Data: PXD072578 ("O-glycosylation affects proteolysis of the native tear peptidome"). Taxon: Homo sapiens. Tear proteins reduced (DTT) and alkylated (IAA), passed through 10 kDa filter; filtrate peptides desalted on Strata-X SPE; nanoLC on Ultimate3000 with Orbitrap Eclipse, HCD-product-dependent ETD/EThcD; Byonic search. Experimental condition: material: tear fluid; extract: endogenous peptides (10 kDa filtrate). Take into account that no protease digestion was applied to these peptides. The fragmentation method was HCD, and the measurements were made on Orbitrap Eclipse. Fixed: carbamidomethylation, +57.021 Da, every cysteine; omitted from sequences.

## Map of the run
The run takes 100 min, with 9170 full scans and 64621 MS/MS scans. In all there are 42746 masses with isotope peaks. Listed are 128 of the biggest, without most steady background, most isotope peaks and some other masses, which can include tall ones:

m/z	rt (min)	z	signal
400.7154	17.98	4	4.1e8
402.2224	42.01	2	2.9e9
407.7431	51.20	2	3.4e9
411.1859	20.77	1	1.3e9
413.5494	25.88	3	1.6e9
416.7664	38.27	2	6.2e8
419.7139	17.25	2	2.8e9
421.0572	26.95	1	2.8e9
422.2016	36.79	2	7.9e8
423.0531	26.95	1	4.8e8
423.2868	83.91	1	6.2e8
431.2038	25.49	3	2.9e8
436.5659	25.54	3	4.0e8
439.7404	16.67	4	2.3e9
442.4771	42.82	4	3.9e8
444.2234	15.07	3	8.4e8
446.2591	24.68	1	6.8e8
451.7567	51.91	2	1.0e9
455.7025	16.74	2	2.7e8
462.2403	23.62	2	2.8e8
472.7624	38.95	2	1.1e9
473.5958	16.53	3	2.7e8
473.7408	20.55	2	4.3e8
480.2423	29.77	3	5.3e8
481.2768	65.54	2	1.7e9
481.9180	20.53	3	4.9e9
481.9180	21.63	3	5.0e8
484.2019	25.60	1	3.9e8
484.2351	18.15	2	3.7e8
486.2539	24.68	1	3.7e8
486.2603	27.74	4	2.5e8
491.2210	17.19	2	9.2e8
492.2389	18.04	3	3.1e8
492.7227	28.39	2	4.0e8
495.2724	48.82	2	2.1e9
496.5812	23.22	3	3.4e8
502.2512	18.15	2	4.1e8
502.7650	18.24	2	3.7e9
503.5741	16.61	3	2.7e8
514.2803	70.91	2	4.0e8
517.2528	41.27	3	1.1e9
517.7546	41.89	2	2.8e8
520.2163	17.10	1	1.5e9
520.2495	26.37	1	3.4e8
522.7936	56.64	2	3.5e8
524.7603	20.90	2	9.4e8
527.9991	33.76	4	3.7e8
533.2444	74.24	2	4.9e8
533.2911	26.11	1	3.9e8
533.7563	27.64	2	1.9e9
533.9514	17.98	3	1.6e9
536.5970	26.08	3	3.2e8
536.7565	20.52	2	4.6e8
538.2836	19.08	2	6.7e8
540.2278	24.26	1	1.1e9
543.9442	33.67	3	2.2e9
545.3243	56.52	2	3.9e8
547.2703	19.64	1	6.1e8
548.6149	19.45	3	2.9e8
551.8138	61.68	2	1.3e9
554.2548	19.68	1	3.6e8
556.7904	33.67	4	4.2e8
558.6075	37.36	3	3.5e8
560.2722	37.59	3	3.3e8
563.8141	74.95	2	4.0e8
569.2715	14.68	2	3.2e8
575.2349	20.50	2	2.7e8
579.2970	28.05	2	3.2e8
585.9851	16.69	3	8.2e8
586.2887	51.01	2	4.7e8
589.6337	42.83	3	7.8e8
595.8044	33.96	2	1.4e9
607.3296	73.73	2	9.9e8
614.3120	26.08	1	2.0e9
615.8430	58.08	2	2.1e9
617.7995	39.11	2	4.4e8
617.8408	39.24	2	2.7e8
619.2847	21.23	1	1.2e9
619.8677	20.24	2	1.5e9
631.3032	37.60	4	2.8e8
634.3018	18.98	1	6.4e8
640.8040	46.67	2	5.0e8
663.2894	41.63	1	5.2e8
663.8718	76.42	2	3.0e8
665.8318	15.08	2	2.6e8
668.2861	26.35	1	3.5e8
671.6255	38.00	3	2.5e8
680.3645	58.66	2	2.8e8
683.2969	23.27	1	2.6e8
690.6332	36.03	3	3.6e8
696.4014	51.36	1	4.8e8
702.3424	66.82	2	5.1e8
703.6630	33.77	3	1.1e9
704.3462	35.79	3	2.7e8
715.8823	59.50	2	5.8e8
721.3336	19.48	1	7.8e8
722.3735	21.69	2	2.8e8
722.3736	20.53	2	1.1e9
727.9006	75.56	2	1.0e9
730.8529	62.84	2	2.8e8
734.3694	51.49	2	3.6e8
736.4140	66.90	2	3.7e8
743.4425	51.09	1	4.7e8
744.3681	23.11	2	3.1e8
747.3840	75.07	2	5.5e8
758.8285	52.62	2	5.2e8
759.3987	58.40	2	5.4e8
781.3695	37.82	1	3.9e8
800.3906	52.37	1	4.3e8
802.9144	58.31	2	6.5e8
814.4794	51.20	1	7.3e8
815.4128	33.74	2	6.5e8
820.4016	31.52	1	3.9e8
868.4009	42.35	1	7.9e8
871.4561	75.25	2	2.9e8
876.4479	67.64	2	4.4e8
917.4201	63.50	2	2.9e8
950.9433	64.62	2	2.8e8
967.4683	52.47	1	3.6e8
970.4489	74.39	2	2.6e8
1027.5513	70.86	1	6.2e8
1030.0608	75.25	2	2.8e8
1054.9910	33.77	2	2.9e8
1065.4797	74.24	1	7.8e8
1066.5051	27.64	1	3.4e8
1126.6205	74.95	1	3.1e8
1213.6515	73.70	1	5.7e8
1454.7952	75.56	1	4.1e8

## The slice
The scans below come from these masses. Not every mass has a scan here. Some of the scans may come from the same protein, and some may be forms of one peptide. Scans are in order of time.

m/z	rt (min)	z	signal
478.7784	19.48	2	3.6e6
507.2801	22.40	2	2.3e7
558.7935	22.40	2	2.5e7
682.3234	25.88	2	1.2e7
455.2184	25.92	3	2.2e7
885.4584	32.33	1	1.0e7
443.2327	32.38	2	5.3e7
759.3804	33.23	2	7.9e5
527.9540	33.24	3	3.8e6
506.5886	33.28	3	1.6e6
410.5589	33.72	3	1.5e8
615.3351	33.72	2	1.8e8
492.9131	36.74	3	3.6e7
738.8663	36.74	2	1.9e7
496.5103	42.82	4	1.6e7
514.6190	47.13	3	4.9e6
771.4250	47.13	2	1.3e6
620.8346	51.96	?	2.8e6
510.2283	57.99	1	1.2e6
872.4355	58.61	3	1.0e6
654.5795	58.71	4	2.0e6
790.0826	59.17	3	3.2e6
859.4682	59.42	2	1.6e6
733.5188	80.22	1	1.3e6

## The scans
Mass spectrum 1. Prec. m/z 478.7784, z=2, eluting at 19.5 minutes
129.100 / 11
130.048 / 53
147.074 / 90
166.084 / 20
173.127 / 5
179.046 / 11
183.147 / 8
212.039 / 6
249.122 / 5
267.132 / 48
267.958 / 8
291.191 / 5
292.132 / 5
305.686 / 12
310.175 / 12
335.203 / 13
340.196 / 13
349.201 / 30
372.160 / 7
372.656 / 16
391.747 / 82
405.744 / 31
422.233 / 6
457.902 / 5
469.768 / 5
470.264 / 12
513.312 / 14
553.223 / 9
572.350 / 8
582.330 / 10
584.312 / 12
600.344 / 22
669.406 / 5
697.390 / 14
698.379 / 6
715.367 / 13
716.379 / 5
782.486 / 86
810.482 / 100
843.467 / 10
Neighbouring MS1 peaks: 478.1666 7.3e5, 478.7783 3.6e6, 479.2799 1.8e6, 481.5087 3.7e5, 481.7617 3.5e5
Fragment ions:
147.074 → y1 +Q
715.367 → y6
843.467 → y7 +K
422.233 → y7²⁺
513.312 → b4
600.344 → b5 +S
697.390 → b6 +P
349.201 → b6²⁺
810.482 → b7 +I
405.744 → b7²⁺
130.048 → y1-NH3
582.330 → b5-H2O
340.196 → b6-H2O²⁺
572.350 → a5
782.486 → a7
469.768 → prec-H2O²⁺
470.264 → prec-NH3²⁺
Top hit: IKRDSPIQ
How sure: 99%
From: Lactotransferrin (LTF, P02788)

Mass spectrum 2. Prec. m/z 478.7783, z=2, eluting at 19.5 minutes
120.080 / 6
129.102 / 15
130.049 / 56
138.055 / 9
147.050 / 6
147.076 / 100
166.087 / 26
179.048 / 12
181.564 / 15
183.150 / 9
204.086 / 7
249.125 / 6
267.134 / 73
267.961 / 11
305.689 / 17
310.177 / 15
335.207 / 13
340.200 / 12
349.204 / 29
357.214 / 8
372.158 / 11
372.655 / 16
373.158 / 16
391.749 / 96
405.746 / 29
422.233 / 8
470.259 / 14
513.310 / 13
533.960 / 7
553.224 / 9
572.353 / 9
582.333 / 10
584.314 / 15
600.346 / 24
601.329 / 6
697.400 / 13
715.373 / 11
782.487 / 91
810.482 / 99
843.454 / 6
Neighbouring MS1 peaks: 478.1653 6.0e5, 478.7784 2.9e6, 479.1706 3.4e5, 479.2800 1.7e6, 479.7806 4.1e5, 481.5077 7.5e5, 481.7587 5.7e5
Same precursor as scan 1 and at about the same time. The peaks in common include that scan's b5, b6, b6²⁺, b7, b7²⁺, y1, y6 and y7²⁺.
Fragment ions:
147.076 → y1 +Q
357.214 → y3 +PI
715.373 → y6 +RDS
422.233 → y7²⁺ +K
513.310 → b4
600.346 → b5 +S
697.400 → b6 +P
349.204 → b6²⁺
810.482 → b7 +I
405.746 → b7²⁺
130.049 → y1-NH3
582.333 → b5-H2O
340.200 → b6-H2O²⁺
572.353 → a5
782.487 → a7
470.259 → prec-NH3²⁺
Top hit: IKRDSPIQ
How sure: 99%
From: Lactotransferrin (LTF, P02788)

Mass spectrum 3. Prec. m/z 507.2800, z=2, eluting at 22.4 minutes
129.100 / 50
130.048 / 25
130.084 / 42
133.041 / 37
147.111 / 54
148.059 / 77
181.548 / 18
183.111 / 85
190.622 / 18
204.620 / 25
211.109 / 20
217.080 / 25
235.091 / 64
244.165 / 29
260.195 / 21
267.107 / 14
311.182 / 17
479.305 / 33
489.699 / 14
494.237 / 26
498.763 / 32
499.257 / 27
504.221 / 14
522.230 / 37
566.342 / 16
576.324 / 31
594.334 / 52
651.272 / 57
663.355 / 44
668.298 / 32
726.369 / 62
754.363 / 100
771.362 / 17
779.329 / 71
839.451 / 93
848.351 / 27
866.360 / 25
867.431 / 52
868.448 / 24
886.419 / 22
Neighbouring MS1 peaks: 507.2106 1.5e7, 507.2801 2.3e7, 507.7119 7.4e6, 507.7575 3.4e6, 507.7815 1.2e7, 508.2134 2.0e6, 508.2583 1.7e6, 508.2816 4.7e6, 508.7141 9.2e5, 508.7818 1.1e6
Fragment ions:
147.111 → y1 +K
260.195 → y2 +I
311.182 → b3 +RGP
204.620 → b4²⁺ +P
594.334 → b6 +VS
754.363 → b7 +C
867.431 → b8 +I
129.100 → y1-H2O
130.084 → y1-NH3
839.451 → y8-H2O
576.324 → b6-H2O
726.369 → a7
498.763 → prec-NH3²⁺
133.041 → C(cam) immonium
Top hit: RGPPVSCIK
How sure: 99%
From: Lactotransferrin (LTF, P02788)

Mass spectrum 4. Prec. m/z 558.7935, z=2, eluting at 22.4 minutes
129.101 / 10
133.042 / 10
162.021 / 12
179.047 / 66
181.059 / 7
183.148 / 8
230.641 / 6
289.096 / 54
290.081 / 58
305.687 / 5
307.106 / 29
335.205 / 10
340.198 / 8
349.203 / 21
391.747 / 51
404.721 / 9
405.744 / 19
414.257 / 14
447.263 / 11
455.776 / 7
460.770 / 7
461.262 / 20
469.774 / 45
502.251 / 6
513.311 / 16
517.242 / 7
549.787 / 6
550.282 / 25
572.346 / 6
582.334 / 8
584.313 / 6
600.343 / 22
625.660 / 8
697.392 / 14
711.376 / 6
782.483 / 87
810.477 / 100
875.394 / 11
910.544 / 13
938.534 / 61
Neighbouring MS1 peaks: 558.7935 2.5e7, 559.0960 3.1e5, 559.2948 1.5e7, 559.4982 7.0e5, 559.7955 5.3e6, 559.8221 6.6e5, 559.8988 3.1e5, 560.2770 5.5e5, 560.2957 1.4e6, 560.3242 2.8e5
Against scan 1, the neutral mass is about 160.03 Da heavier. The peaks in common include scan 1's b4, b5, b6, b6²⁺, b7 and b7²⁺. Moved by the same mass, divided by the ion's charge: scan 1's y1 to 307.106 (y2 here), y6 to 875.394 (y7 here), y7²⁺ to 502.251 (y8²⁺ here).
Fragment ions:
179.047 → y1 +C
307.106 → y2 +Q
517.242 → y4 +PI
875.394 → y7 +RDS
502.251 → y8²⁺ +K
513.311 → b4
600.343 → b5 +S
697.392 → b6 +P
349.203 → b6²⁺
810.477 → b7 +I
405.744 → b7²⁺
938.534 → b8 +Q
469.774 → b8²⁺
289.096 → y2-H2O
290.081 → y2-NH3
582.334 → b5-H2O
340.198 → b6-H2O²⁺
460.770 → b8-H2O²⁺
461.262 → b8-NH3²⁺
572.346 → a5
782.483 → a7
910.544 → a8
549.787 → prec-H2O²⁺
550.282 → prec-NH3²⁺
133.042 → C(cam) immonium
Top hit: IKRDSPIQC
How sure: 99%
From: Lactotransferrin (LTF, P02788)

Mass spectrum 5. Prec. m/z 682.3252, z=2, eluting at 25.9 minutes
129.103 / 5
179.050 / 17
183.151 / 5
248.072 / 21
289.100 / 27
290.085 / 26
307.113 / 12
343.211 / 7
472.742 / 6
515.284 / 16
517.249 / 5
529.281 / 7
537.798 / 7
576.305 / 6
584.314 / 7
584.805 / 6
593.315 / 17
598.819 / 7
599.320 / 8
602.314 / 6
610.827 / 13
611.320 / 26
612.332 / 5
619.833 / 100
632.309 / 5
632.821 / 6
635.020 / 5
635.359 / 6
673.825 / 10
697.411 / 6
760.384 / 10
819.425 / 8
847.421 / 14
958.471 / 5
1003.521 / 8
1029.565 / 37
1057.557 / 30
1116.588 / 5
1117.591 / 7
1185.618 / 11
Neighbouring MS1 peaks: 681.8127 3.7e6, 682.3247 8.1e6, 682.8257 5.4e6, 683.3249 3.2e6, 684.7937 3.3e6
Against scan 4, this peptide measures about 247.06 Da heavier. Recurring here: scan 4's y1, y2 and y4. Moved by the same mass, divided by the ion's charge: that scan's b4 to 760.384 (b6 here), b5 to 847.421 (b7 here), b6²⁺ to 472.742 (b8²⁺ here), b7 to 1057.557 (b9 here), b7²⁺ to 529.281 (b9²⁺ here).
Fragment ions:
179.050 → y1 +C
307.113 → y2 +Q
517.249 → y4 +PI
1003.521 → y8
1116.588 → y9 +I
248.072 → b2 +SC
760.384 → b6
847.421 → b7 +S
472.742 → b8²⁺ +P
1057.557 → b9 +I
529.281 → b9²⁺
1185.618 → b10 +Q
593.315 → b10²⁺
289.100 → y2-H2O
290.085 → y2-NH3
584.314 → b10-H2O²⁺
584.805 → b10-NH3²⁺
819.425 → a7
1029.565 → a9
673.825 → prec-NH3²⁺
1117.591 → y9 isotope
Top hit: SCIKRDSPIQC
How sure: 99%
From: Lactotransferrin (LTF, P02788)

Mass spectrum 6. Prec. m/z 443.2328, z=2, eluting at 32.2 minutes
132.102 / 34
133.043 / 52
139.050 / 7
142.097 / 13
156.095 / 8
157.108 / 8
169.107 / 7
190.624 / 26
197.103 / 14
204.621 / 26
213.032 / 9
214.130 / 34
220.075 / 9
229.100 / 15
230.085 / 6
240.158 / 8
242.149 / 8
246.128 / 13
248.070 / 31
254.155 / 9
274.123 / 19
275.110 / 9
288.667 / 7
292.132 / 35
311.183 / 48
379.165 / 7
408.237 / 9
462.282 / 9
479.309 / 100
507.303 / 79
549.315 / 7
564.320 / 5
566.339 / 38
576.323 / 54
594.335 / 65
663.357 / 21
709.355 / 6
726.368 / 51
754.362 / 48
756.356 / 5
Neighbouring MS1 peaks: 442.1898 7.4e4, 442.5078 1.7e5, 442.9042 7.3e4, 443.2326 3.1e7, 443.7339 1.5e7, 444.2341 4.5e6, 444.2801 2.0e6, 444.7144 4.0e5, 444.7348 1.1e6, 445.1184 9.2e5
Against scan 3, the neutral mass is about 128.09 Da lighter. Recurring here: scan 3's b3, b4²⁺, b6 and b7. Moved by the same mass: scan 3's y2 to 132.102 (y1 here).
Fragment ions:
132.102 → y1 +I
292.132 → y2 +C
379.165 → y3 +S
214.130 → b2 +RG
311.183 → b3 +P
408.237 → b4 +P
204.621 → b4²⁺
507.303 → b5 +V
254.155 → b5²⁺
594.335 → b6 +S
754.362 → b7 +C
274.123 → y2-H2O
197.103 → b2-NH3
576.323 → b6-H2O
288.667 → b6-H2O²⁺
479.309 → a5
566.339 → a6
726.368 → a7
220.075 → internal-SC-CO
248.070 → internal-SC
133.043 → C(cam) immonium
Top hit: RGPPVSCI
How sure: 99%
From: Lactotransferrin (LTF, P02788)

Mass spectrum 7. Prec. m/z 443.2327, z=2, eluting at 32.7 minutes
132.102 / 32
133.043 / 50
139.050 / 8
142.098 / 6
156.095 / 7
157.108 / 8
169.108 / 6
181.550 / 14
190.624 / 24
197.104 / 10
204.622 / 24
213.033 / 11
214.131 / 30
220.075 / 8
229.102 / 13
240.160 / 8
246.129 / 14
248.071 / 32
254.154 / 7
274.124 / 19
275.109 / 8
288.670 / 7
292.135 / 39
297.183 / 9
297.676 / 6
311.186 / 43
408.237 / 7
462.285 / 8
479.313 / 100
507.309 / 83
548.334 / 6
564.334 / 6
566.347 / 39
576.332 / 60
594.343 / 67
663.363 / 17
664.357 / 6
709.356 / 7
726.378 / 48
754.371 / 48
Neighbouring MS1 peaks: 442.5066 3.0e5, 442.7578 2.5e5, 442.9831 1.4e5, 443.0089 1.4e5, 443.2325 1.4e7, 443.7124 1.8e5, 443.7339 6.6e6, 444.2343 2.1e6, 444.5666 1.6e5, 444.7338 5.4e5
Same precursor as scan 6. Shared peaks include that scan's b4, b4²⁺, b5, b5²⁺, b6, b7, y1 and y2.
Fragment ions:
132.102 → y1 +I
292.135 → y2 +C
214.131 → b2 +RG
311.186 → b3 +P
408.237 → b4 +P
204.622 → b4²⁺
507.309 → b5 +V
254.154 → b5²⁺
594.343 → b6 +S
297.676 → b6²⁺
754.371 → b7 +C
274.124 → y2-H2O
197.104 → b2-NH3
576.332 → b6-H2O
288.670 → b6-H2O²⁺
479.313 → a5
566.347 → a6
726.378 → a7
220.075 → internal-SC-CO
248.071 → internal-SC
133.043 → C(cam) immonium
Top hit: RGPPVSCI
How sure: 99%
From: Lactotransferrin (LTF, P02788)

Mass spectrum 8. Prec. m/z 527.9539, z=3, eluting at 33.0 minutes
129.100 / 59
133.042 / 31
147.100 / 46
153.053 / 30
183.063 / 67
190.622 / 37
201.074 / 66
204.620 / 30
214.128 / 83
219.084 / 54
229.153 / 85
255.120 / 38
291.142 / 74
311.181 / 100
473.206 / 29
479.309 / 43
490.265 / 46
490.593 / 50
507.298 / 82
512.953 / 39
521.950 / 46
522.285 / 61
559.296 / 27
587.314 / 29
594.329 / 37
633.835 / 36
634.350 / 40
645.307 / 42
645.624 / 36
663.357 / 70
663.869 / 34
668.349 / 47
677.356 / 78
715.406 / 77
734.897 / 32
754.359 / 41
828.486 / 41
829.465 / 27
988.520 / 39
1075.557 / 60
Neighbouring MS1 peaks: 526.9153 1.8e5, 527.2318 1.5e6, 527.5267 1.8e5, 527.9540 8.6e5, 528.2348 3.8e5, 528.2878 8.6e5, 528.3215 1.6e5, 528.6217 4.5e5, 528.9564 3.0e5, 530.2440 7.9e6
Against scan 3, the neutral mass is about 568.29 Da heavier. Recurring here: that scan's b3, b4²⁺, b6 and b7. Shifted by that mass: that scan's y1 to 715.406 (y6 here), y2 to 828.486 (y7 here).
Fragment ions:
229.153 → y2 +PI
587.314 → y5 +RDS
715.406 → y6 +K
828.486 → y7 +I
988.520 → y8 +C
1075.557 → y9 +S
214.128 → b2 +RG
311.181 → b3 +P
204.620 → b4²⁺ +P
507.298 → b5 +V
594.329 → b6 +S
754.359 → b7 +C
633.835 → b11²⁺
677.356 → b12²⁺ +S
490.265 → b5-NH3
668.349 → b12-H2O²⁺
479.309 → a5
521.950 → prec-H2O³⁺
522.285 → prec-NH3³⁺
133.042 → C(cam) immonium
Top hit: RGPPVSCIKRDSPI
How sure: 99%
From: Lactotransferrin (LTF, P02788)

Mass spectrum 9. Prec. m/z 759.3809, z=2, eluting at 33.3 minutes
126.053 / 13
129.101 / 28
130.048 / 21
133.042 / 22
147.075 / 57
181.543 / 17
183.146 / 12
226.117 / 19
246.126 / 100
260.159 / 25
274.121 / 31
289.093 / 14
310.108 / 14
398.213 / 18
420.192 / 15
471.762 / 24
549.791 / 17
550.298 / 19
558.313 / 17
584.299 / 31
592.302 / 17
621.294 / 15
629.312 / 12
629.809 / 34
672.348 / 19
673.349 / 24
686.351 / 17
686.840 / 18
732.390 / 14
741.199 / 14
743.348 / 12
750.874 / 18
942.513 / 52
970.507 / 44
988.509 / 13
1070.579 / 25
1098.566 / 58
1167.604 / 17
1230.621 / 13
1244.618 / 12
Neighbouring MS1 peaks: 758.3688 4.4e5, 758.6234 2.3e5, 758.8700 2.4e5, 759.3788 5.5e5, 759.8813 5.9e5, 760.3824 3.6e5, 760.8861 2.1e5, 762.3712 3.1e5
Compared with scan 1, the neutral mass is about 561.21 Da heavier. Shared peaks include that scan's y1. Shifted by that mass, divided by the ion's charge: scan 1's b6²⁺ to 629.809 (b10²⁺ here), b7²⁺ to 686.351 (b11²⁺ here).
Fragment ions:
147.075 → y1 +Q
260.159 → y2 +I
420.192 → y3 +C
1244.618 → y10
274.121 → b2 +CI
558.313 → b4 +KR
673.349 → b5 +D
970.507 → b8 +SPI
1098.566 → b9 +Q
549.791 → b9²⁺
629.809 → b10²⁺ +C
686.351 → b11²⁺ +I
130.048 → y1-NH3
743.348 → b6-NH3
621.294 → b10-NH3²⁺
133.042 → a1
246.126 → a2
942.513 → a8
1070.579 → a9
750.874 → prec-NH3²⁺
289.093 → internal-QC
Top hit: CIKRDSPIQCIQ
How sure: 98%
From: Lactotransferrin (LTF, P02788)

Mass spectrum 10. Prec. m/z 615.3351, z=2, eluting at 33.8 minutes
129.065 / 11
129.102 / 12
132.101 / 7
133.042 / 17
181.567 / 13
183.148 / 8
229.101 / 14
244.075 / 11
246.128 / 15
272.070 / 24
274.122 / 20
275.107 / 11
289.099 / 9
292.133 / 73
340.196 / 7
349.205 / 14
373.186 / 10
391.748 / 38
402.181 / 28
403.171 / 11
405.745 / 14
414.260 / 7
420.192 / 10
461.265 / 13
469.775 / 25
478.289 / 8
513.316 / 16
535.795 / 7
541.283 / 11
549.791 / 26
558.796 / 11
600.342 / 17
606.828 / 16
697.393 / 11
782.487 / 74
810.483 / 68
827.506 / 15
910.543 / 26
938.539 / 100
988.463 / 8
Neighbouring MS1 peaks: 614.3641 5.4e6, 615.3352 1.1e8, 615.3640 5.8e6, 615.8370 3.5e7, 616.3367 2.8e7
Relative to scan 4, the neutral mass is about 113.08 Da heavier. The peaks in common include that scan's b4, b5, b6, b6²⁺, b7, b7²⁺, b8 and b8²⁺. Moved by the same mass, divided by the ion's charge: that scan's y1 to 292.133 (y2 here), y2 to 420.192 (y3 here), y8²⁺ to 558.796 (y9²⁺ here).
Fragment ions:
132.101 → y1 +I
292.133 → y2 +C
420.192 → y3 +Q
558.796 → y9²⁺
513.316 → b4
600.342 → b5 +S
697.393 → b6 +P
349.205 → b6²⁺
810.483 → b7 +I
405.745 → b7²⁺
938.539 → b8 +Q
469.775 → b8²⁺
549.791 → b9²⁺ +C
274.122 → y2-H2O
402.181 → y3-H2O
340.196 → b6-H2O²⁺
461.265 → b8-NH3²⁺
541.283 → b9-NH3²⁺
782.487 → a7
910.543 → a8
606.828 → prec-NH3²⁺
289.099 → internal-QC
133.042 → C(cam) immonium
Top hit: IKRDSPIQCI
How sure: 99%
From: Lactotransferrin (LTF, P02788)

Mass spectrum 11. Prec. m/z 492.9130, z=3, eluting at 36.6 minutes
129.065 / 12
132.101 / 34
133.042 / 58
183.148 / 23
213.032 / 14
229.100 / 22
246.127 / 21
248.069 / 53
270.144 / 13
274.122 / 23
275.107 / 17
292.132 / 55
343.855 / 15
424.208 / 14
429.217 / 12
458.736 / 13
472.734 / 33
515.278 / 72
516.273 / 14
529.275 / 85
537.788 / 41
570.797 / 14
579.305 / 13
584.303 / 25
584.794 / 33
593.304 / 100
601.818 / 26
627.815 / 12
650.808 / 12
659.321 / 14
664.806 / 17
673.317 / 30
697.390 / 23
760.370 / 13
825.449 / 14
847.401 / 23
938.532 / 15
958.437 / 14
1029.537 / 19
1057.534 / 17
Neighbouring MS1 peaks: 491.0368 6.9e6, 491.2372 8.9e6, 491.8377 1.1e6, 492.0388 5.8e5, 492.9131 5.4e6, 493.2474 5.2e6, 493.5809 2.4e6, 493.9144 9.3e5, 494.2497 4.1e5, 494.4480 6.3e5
Relative to scan 5, this peptide measures about 113.08 Da heavier. Shared peaks include that scan's b2, b6, b7, b8²⁺, b9, b9²⁺ and b10²⁺. Shifted by that mass: that scan's y1 to 292.132 (y2 here).
Fragment ions:
132.101 → y1 +I
292.132 → y2 +C
248.069 → b2 +SC
760.370 → b6
847.401 → b7 +S
424.208 → b7²⁺
472.734 → b8²⁺ +P
1057.534 → b9 +I
529.275 → b9²⁺
593.304 → b10²⁺ +Q
673.317 → b11²⁺ +C
274.122 → y2-H2O
584.303 → b10-H2O²⁺
584.794 → b10-NH3²⁺
664.806 → b11-NH3²⁺
133.042 → C(cam) immonium
Top hit: SCIKRDSPIQCI
How sure: 99%
From: Lactotransferrin (LTF, P02788)

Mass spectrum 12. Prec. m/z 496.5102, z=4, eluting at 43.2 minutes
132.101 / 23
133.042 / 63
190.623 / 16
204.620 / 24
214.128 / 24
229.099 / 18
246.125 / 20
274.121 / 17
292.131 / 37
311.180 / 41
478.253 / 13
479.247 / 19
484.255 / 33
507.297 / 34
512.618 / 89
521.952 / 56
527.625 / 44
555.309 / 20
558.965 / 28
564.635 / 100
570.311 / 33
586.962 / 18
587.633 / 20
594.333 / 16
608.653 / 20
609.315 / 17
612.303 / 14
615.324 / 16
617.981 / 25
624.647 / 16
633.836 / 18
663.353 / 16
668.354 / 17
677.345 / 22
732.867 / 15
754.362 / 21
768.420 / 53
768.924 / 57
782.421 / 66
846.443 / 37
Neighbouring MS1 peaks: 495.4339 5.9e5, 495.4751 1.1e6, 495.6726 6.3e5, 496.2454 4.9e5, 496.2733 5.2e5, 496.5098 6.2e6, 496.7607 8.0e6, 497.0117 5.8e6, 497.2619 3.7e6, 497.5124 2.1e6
Relative to scan 8, this peptide measures about 401.17 Da heavier. Recurring here: that scan's b2, b3, b4²⁺, b5, b6, b7, b11²⁺ and b12²⁺.
Fragment ions:
132.101 → y1 +I
292.131 → y2 +C
214.128 → b2 +RG
311.180 → b3 +P
204.620 → b4²⁺ +P
507.297 → b5 +V
594.333 → b6 +S
754.362 → b7 +C
633.836 → b11²⁺
677.345 → b12²⁺ +S
484.255 → b13³⁺ +P
782.421 → b14²⁺ +I
521.952 → b14³⁺
846.443 → b15²⁺ +Q
564.635 → b15³⁺
617.981 → b16³⁺ +C
274.121 → y2-H2O
668.354 → b12-H2O²⁺
133.042 → C(cam) immonium
Top hit: RGPPVSCIKRDSPIQCI
How sure: 99%
From: Lactotransferrin (LTF, P02788)

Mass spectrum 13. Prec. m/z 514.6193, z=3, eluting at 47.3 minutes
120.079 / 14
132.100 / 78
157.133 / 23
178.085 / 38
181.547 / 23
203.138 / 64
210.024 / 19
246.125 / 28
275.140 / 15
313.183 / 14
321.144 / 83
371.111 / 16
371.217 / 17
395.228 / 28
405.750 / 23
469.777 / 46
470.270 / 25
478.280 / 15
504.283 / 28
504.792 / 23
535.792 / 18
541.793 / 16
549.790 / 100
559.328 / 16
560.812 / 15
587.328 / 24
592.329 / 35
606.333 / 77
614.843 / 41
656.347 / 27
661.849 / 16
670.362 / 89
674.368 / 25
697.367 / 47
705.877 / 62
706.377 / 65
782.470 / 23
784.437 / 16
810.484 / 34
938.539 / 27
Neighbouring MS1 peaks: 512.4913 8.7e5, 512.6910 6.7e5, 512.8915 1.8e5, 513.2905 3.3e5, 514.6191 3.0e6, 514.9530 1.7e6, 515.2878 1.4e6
Against scan 10, this peptide measures about 312.18 Da heavier. The peaks in common include scan 10's b7, b7²⁺, b8, b8²⁺, b9²⁺ and y1.
Fragment ions:
132.100 → y1 +I
203.138 → y2 +A
810.484 → b7
405.750 → b7²⁺
938.539 → b8 +Q
469.777 → b8²⁺
549.790 → b9²⁺ +C
606.333 → b10²⁺ +I
670.362 → b11²⁺ +Q
705.877 → b12²⁺ +A
706.377 → y12-NH3²⁺
661.849 → b11-NH3²⁺
697.367 → b12-NH3²⁺
Top hit: IKRDSPIQCIQAI
How sure: 99%
From: Lactotransferrin (LTF, P02788)

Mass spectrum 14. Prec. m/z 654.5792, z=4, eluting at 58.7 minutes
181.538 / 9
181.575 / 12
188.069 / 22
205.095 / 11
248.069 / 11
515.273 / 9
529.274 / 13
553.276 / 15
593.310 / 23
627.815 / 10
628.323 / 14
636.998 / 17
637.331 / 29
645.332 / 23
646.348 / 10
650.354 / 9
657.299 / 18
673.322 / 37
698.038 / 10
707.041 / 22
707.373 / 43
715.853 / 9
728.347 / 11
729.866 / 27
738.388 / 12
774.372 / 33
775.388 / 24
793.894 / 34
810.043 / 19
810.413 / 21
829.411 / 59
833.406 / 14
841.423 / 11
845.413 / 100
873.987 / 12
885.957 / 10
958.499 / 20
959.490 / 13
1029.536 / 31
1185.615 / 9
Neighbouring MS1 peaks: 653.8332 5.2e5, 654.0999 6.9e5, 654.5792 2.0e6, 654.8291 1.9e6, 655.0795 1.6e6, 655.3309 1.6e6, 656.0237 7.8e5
Compared with scan 11, this peptide measures about 1138.57 Da heavier. Recurring here: that scan's b2, b9²⁺, b10²⁺ and b11²⁺.
Fragment ions:
645.332 → y6
774.372 → y7 +E
845.413 → y8 +A
958.499 → y9 +I
1029.536 → y10 +A
515.273 → y10²⁺
715.853 → y13²⁺ +CIQ
248.069 → b2 +SC
529.274 → b9²⁺
1185.615 → b10 +Q
593.310 → b10²⁺
673.322 → b11²⁺ +C
729.866 → b12²⁺ +I
793.894 → b13²⁺ +Q
829.411 → b14²⁺ +A
553.276 → b14³⁺
885.957 → b15²⁺ +I
833.406 → b22³⁺
628.323 → b5-NH3
Top hit: SCIKRDSPIQCIQAIAENRADAV
How sure: 99%
From: Lactotransferrin (LTF, P02788)

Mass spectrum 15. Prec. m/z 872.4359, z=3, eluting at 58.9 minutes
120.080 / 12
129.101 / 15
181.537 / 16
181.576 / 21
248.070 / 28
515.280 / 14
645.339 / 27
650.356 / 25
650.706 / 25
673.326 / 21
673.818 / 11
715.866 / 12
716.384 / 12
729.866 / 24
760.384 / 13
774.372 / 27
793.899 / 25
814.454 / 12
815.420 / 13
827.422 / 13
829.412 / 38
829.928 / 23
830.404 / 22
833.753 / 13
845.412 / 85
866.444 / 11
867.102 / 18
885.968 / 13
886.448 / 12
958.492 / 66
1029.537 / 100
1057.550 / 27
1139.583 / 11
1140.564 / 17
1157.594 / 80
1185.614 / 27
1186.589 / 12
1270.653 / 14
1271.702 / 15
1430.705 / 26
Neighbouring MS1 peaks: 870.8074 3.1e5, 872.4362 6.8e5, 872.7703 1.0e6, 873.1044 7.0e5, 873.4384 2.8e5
Same neutral mass as scan 14, at another charge and at about the same time. The peaks in common include scan 14's b14²⁺, b15²⁺, y7, y8, y9, y10, y10²⁺ and y13²⁺.
Fragment ions:
774.372 → y7
845.412 → y8 +A
958.492 → y9 +I
1029.537 → y10 +A
515.280 → y10²⁺
1157.594 → y11 +Q
1270.653 → y12 +I
1430.705 → y13 +C
715.866 → y13²⁺
248.070 → b2 +SC
645.339 → b5 +IKR
760.384 → b6 +D
1057.550 → b9 +SPI
1185.614 → b10 +Q
673.326 → b11²⁺ +C
729.866 → b12²⁺ +I
793.899 → b13²⁺ +Q
829.412 → b14²⁺ +A
885.968 → b15²⁺ +I
1139.583 → y11-H2O
1140.564 → y11-NH3
827.422 → y15-H2O²⁺
866.444 → prec-H2O³⁺
Top hit: SCIKRDSPIQCIQAIAENRADAV
How sure: 99%
From: Lactotransferrin (LTF, P02788)

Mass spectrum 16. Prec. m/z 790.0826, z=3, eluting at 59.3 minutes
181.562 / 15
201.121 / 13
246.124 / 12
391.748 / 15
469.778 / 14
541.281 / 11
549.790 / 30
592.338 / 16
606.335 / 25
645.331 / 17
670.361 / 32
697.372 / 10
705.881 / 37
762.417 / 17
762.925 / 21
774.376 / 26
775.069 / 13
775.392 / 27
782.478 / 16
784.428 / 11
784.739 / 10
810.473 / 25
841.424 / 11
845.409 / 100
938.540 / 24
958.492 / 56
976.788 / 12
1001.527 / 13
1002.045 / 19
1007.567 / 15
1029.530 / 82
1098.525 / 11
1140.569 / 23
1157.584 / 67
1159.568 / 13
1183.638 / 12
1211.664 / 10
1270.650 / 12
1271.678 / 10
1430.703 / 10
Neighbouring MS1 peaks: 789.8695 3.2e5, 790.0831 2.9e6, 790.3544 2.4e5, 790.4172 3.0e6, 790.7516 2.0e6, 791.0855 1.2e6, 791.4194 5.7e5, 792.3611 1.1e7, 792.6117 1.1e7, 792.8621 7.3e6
Compared with scan 15, this peptide measures about 247.06 Da lighter. Recurring here: that scan's y7, y8, y9, y10, y11, y12 and y13. Moved by the same mass, divided by the ion's charge: that scan's b9 to 810.473 (b7 here), b10 to 938.540 (b8 here), b11²⁺ to 549.790 (b9²⁺ here), b12²⁺ to 606.335 (b10²⁺ here), b13²⁺ to 670.361 (b11²⁺ here).
Fragment ions:
645.331 → y6
774.376 → y7 +E
845.409 → y8 +A
958.492 → y9 +I
1029.530 → y10 +A
1157.584 → y11 +Q
1270.650 → y12 +I
1430.703 → y13 +C
810.473 → b7
938.540 → b8 +Q
469.778 → b8²⁺
549.790 → b9²⁺ +C
1211.664 → b10 +I
606.335 → b10²⁺
670.361 → b11²⁺ +Q
705.881 → b12²⁺ +A
762.417 → b13²⁺ +I
1140.569 → y11-NH3
541.281 → b9-NH3²⁺
697.372 → b12-NH3²⁺
762.925 → b13²⁺ isotope
Top hit: IKRDSPIQCIQAIAENRADAV
How sure: 90%
From: Lactotransferrin (LTF, P02788)

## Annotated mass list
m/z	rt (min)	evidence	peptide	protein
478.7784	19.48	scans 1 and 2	IKRDSPIQ	LTF
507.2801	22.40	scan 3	RGPPVSCIK	LTF
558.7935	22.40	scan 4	IKRDSPIQC	LTF
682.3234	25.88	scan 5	SCIKRDSPIQC	LTF
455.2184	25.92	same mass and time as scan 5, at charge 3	SCIKRDSPIQC	LTF
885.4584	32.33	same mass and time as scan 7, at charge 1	RGPPVSCI	LTF
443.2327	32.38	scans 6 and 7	RGPPVSCI	LTF
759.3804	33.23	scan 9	CIKRDSPIQCIQ	LTF
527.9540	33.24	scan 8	RGPPVSCIKRDSPI	LTF
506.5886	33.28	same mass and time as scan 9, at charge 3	CIKRDSPIQCIQ	LTF
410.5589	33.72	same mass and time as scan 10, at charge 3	IKRDSPIQCI	LTF
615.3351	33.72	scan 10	IKRDSPIQCI	LTF
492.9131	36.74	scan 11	SCIKRDSPIQCI	LTF
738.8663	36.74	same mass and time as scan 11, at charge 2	SCIKRDSPIQCI	LTF
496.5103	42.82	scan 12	RGPPVSCIKRDSPIQCI	LTF
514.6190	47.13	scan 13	IKRDSPIQCIQAI	LTF
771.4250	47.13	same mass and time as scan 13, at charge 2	IKRDSPIQCIQAI	LTF
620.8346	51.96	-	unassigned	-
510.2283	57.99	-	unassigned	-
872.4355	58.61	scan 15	SCIKRDSPIQCIQAIAENRADAV	LTF
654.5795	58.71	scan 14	SCIKRDSPIQCIQAIAENRADAV	LTF
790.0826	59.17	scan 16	IKRDSPIQCIQAIAENRADAV	LTF
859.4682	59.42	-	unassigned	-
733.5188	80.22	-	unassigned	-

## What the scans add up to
- Scans 1, 2, 3, 4, 5, 6, 7, 8, 9, 10, 11, 12, 13, 14, 15 and 16: 13 peptides of Lactotransferrin (LTF, P02788). These scans cover residues 49-76 of its 710 residues.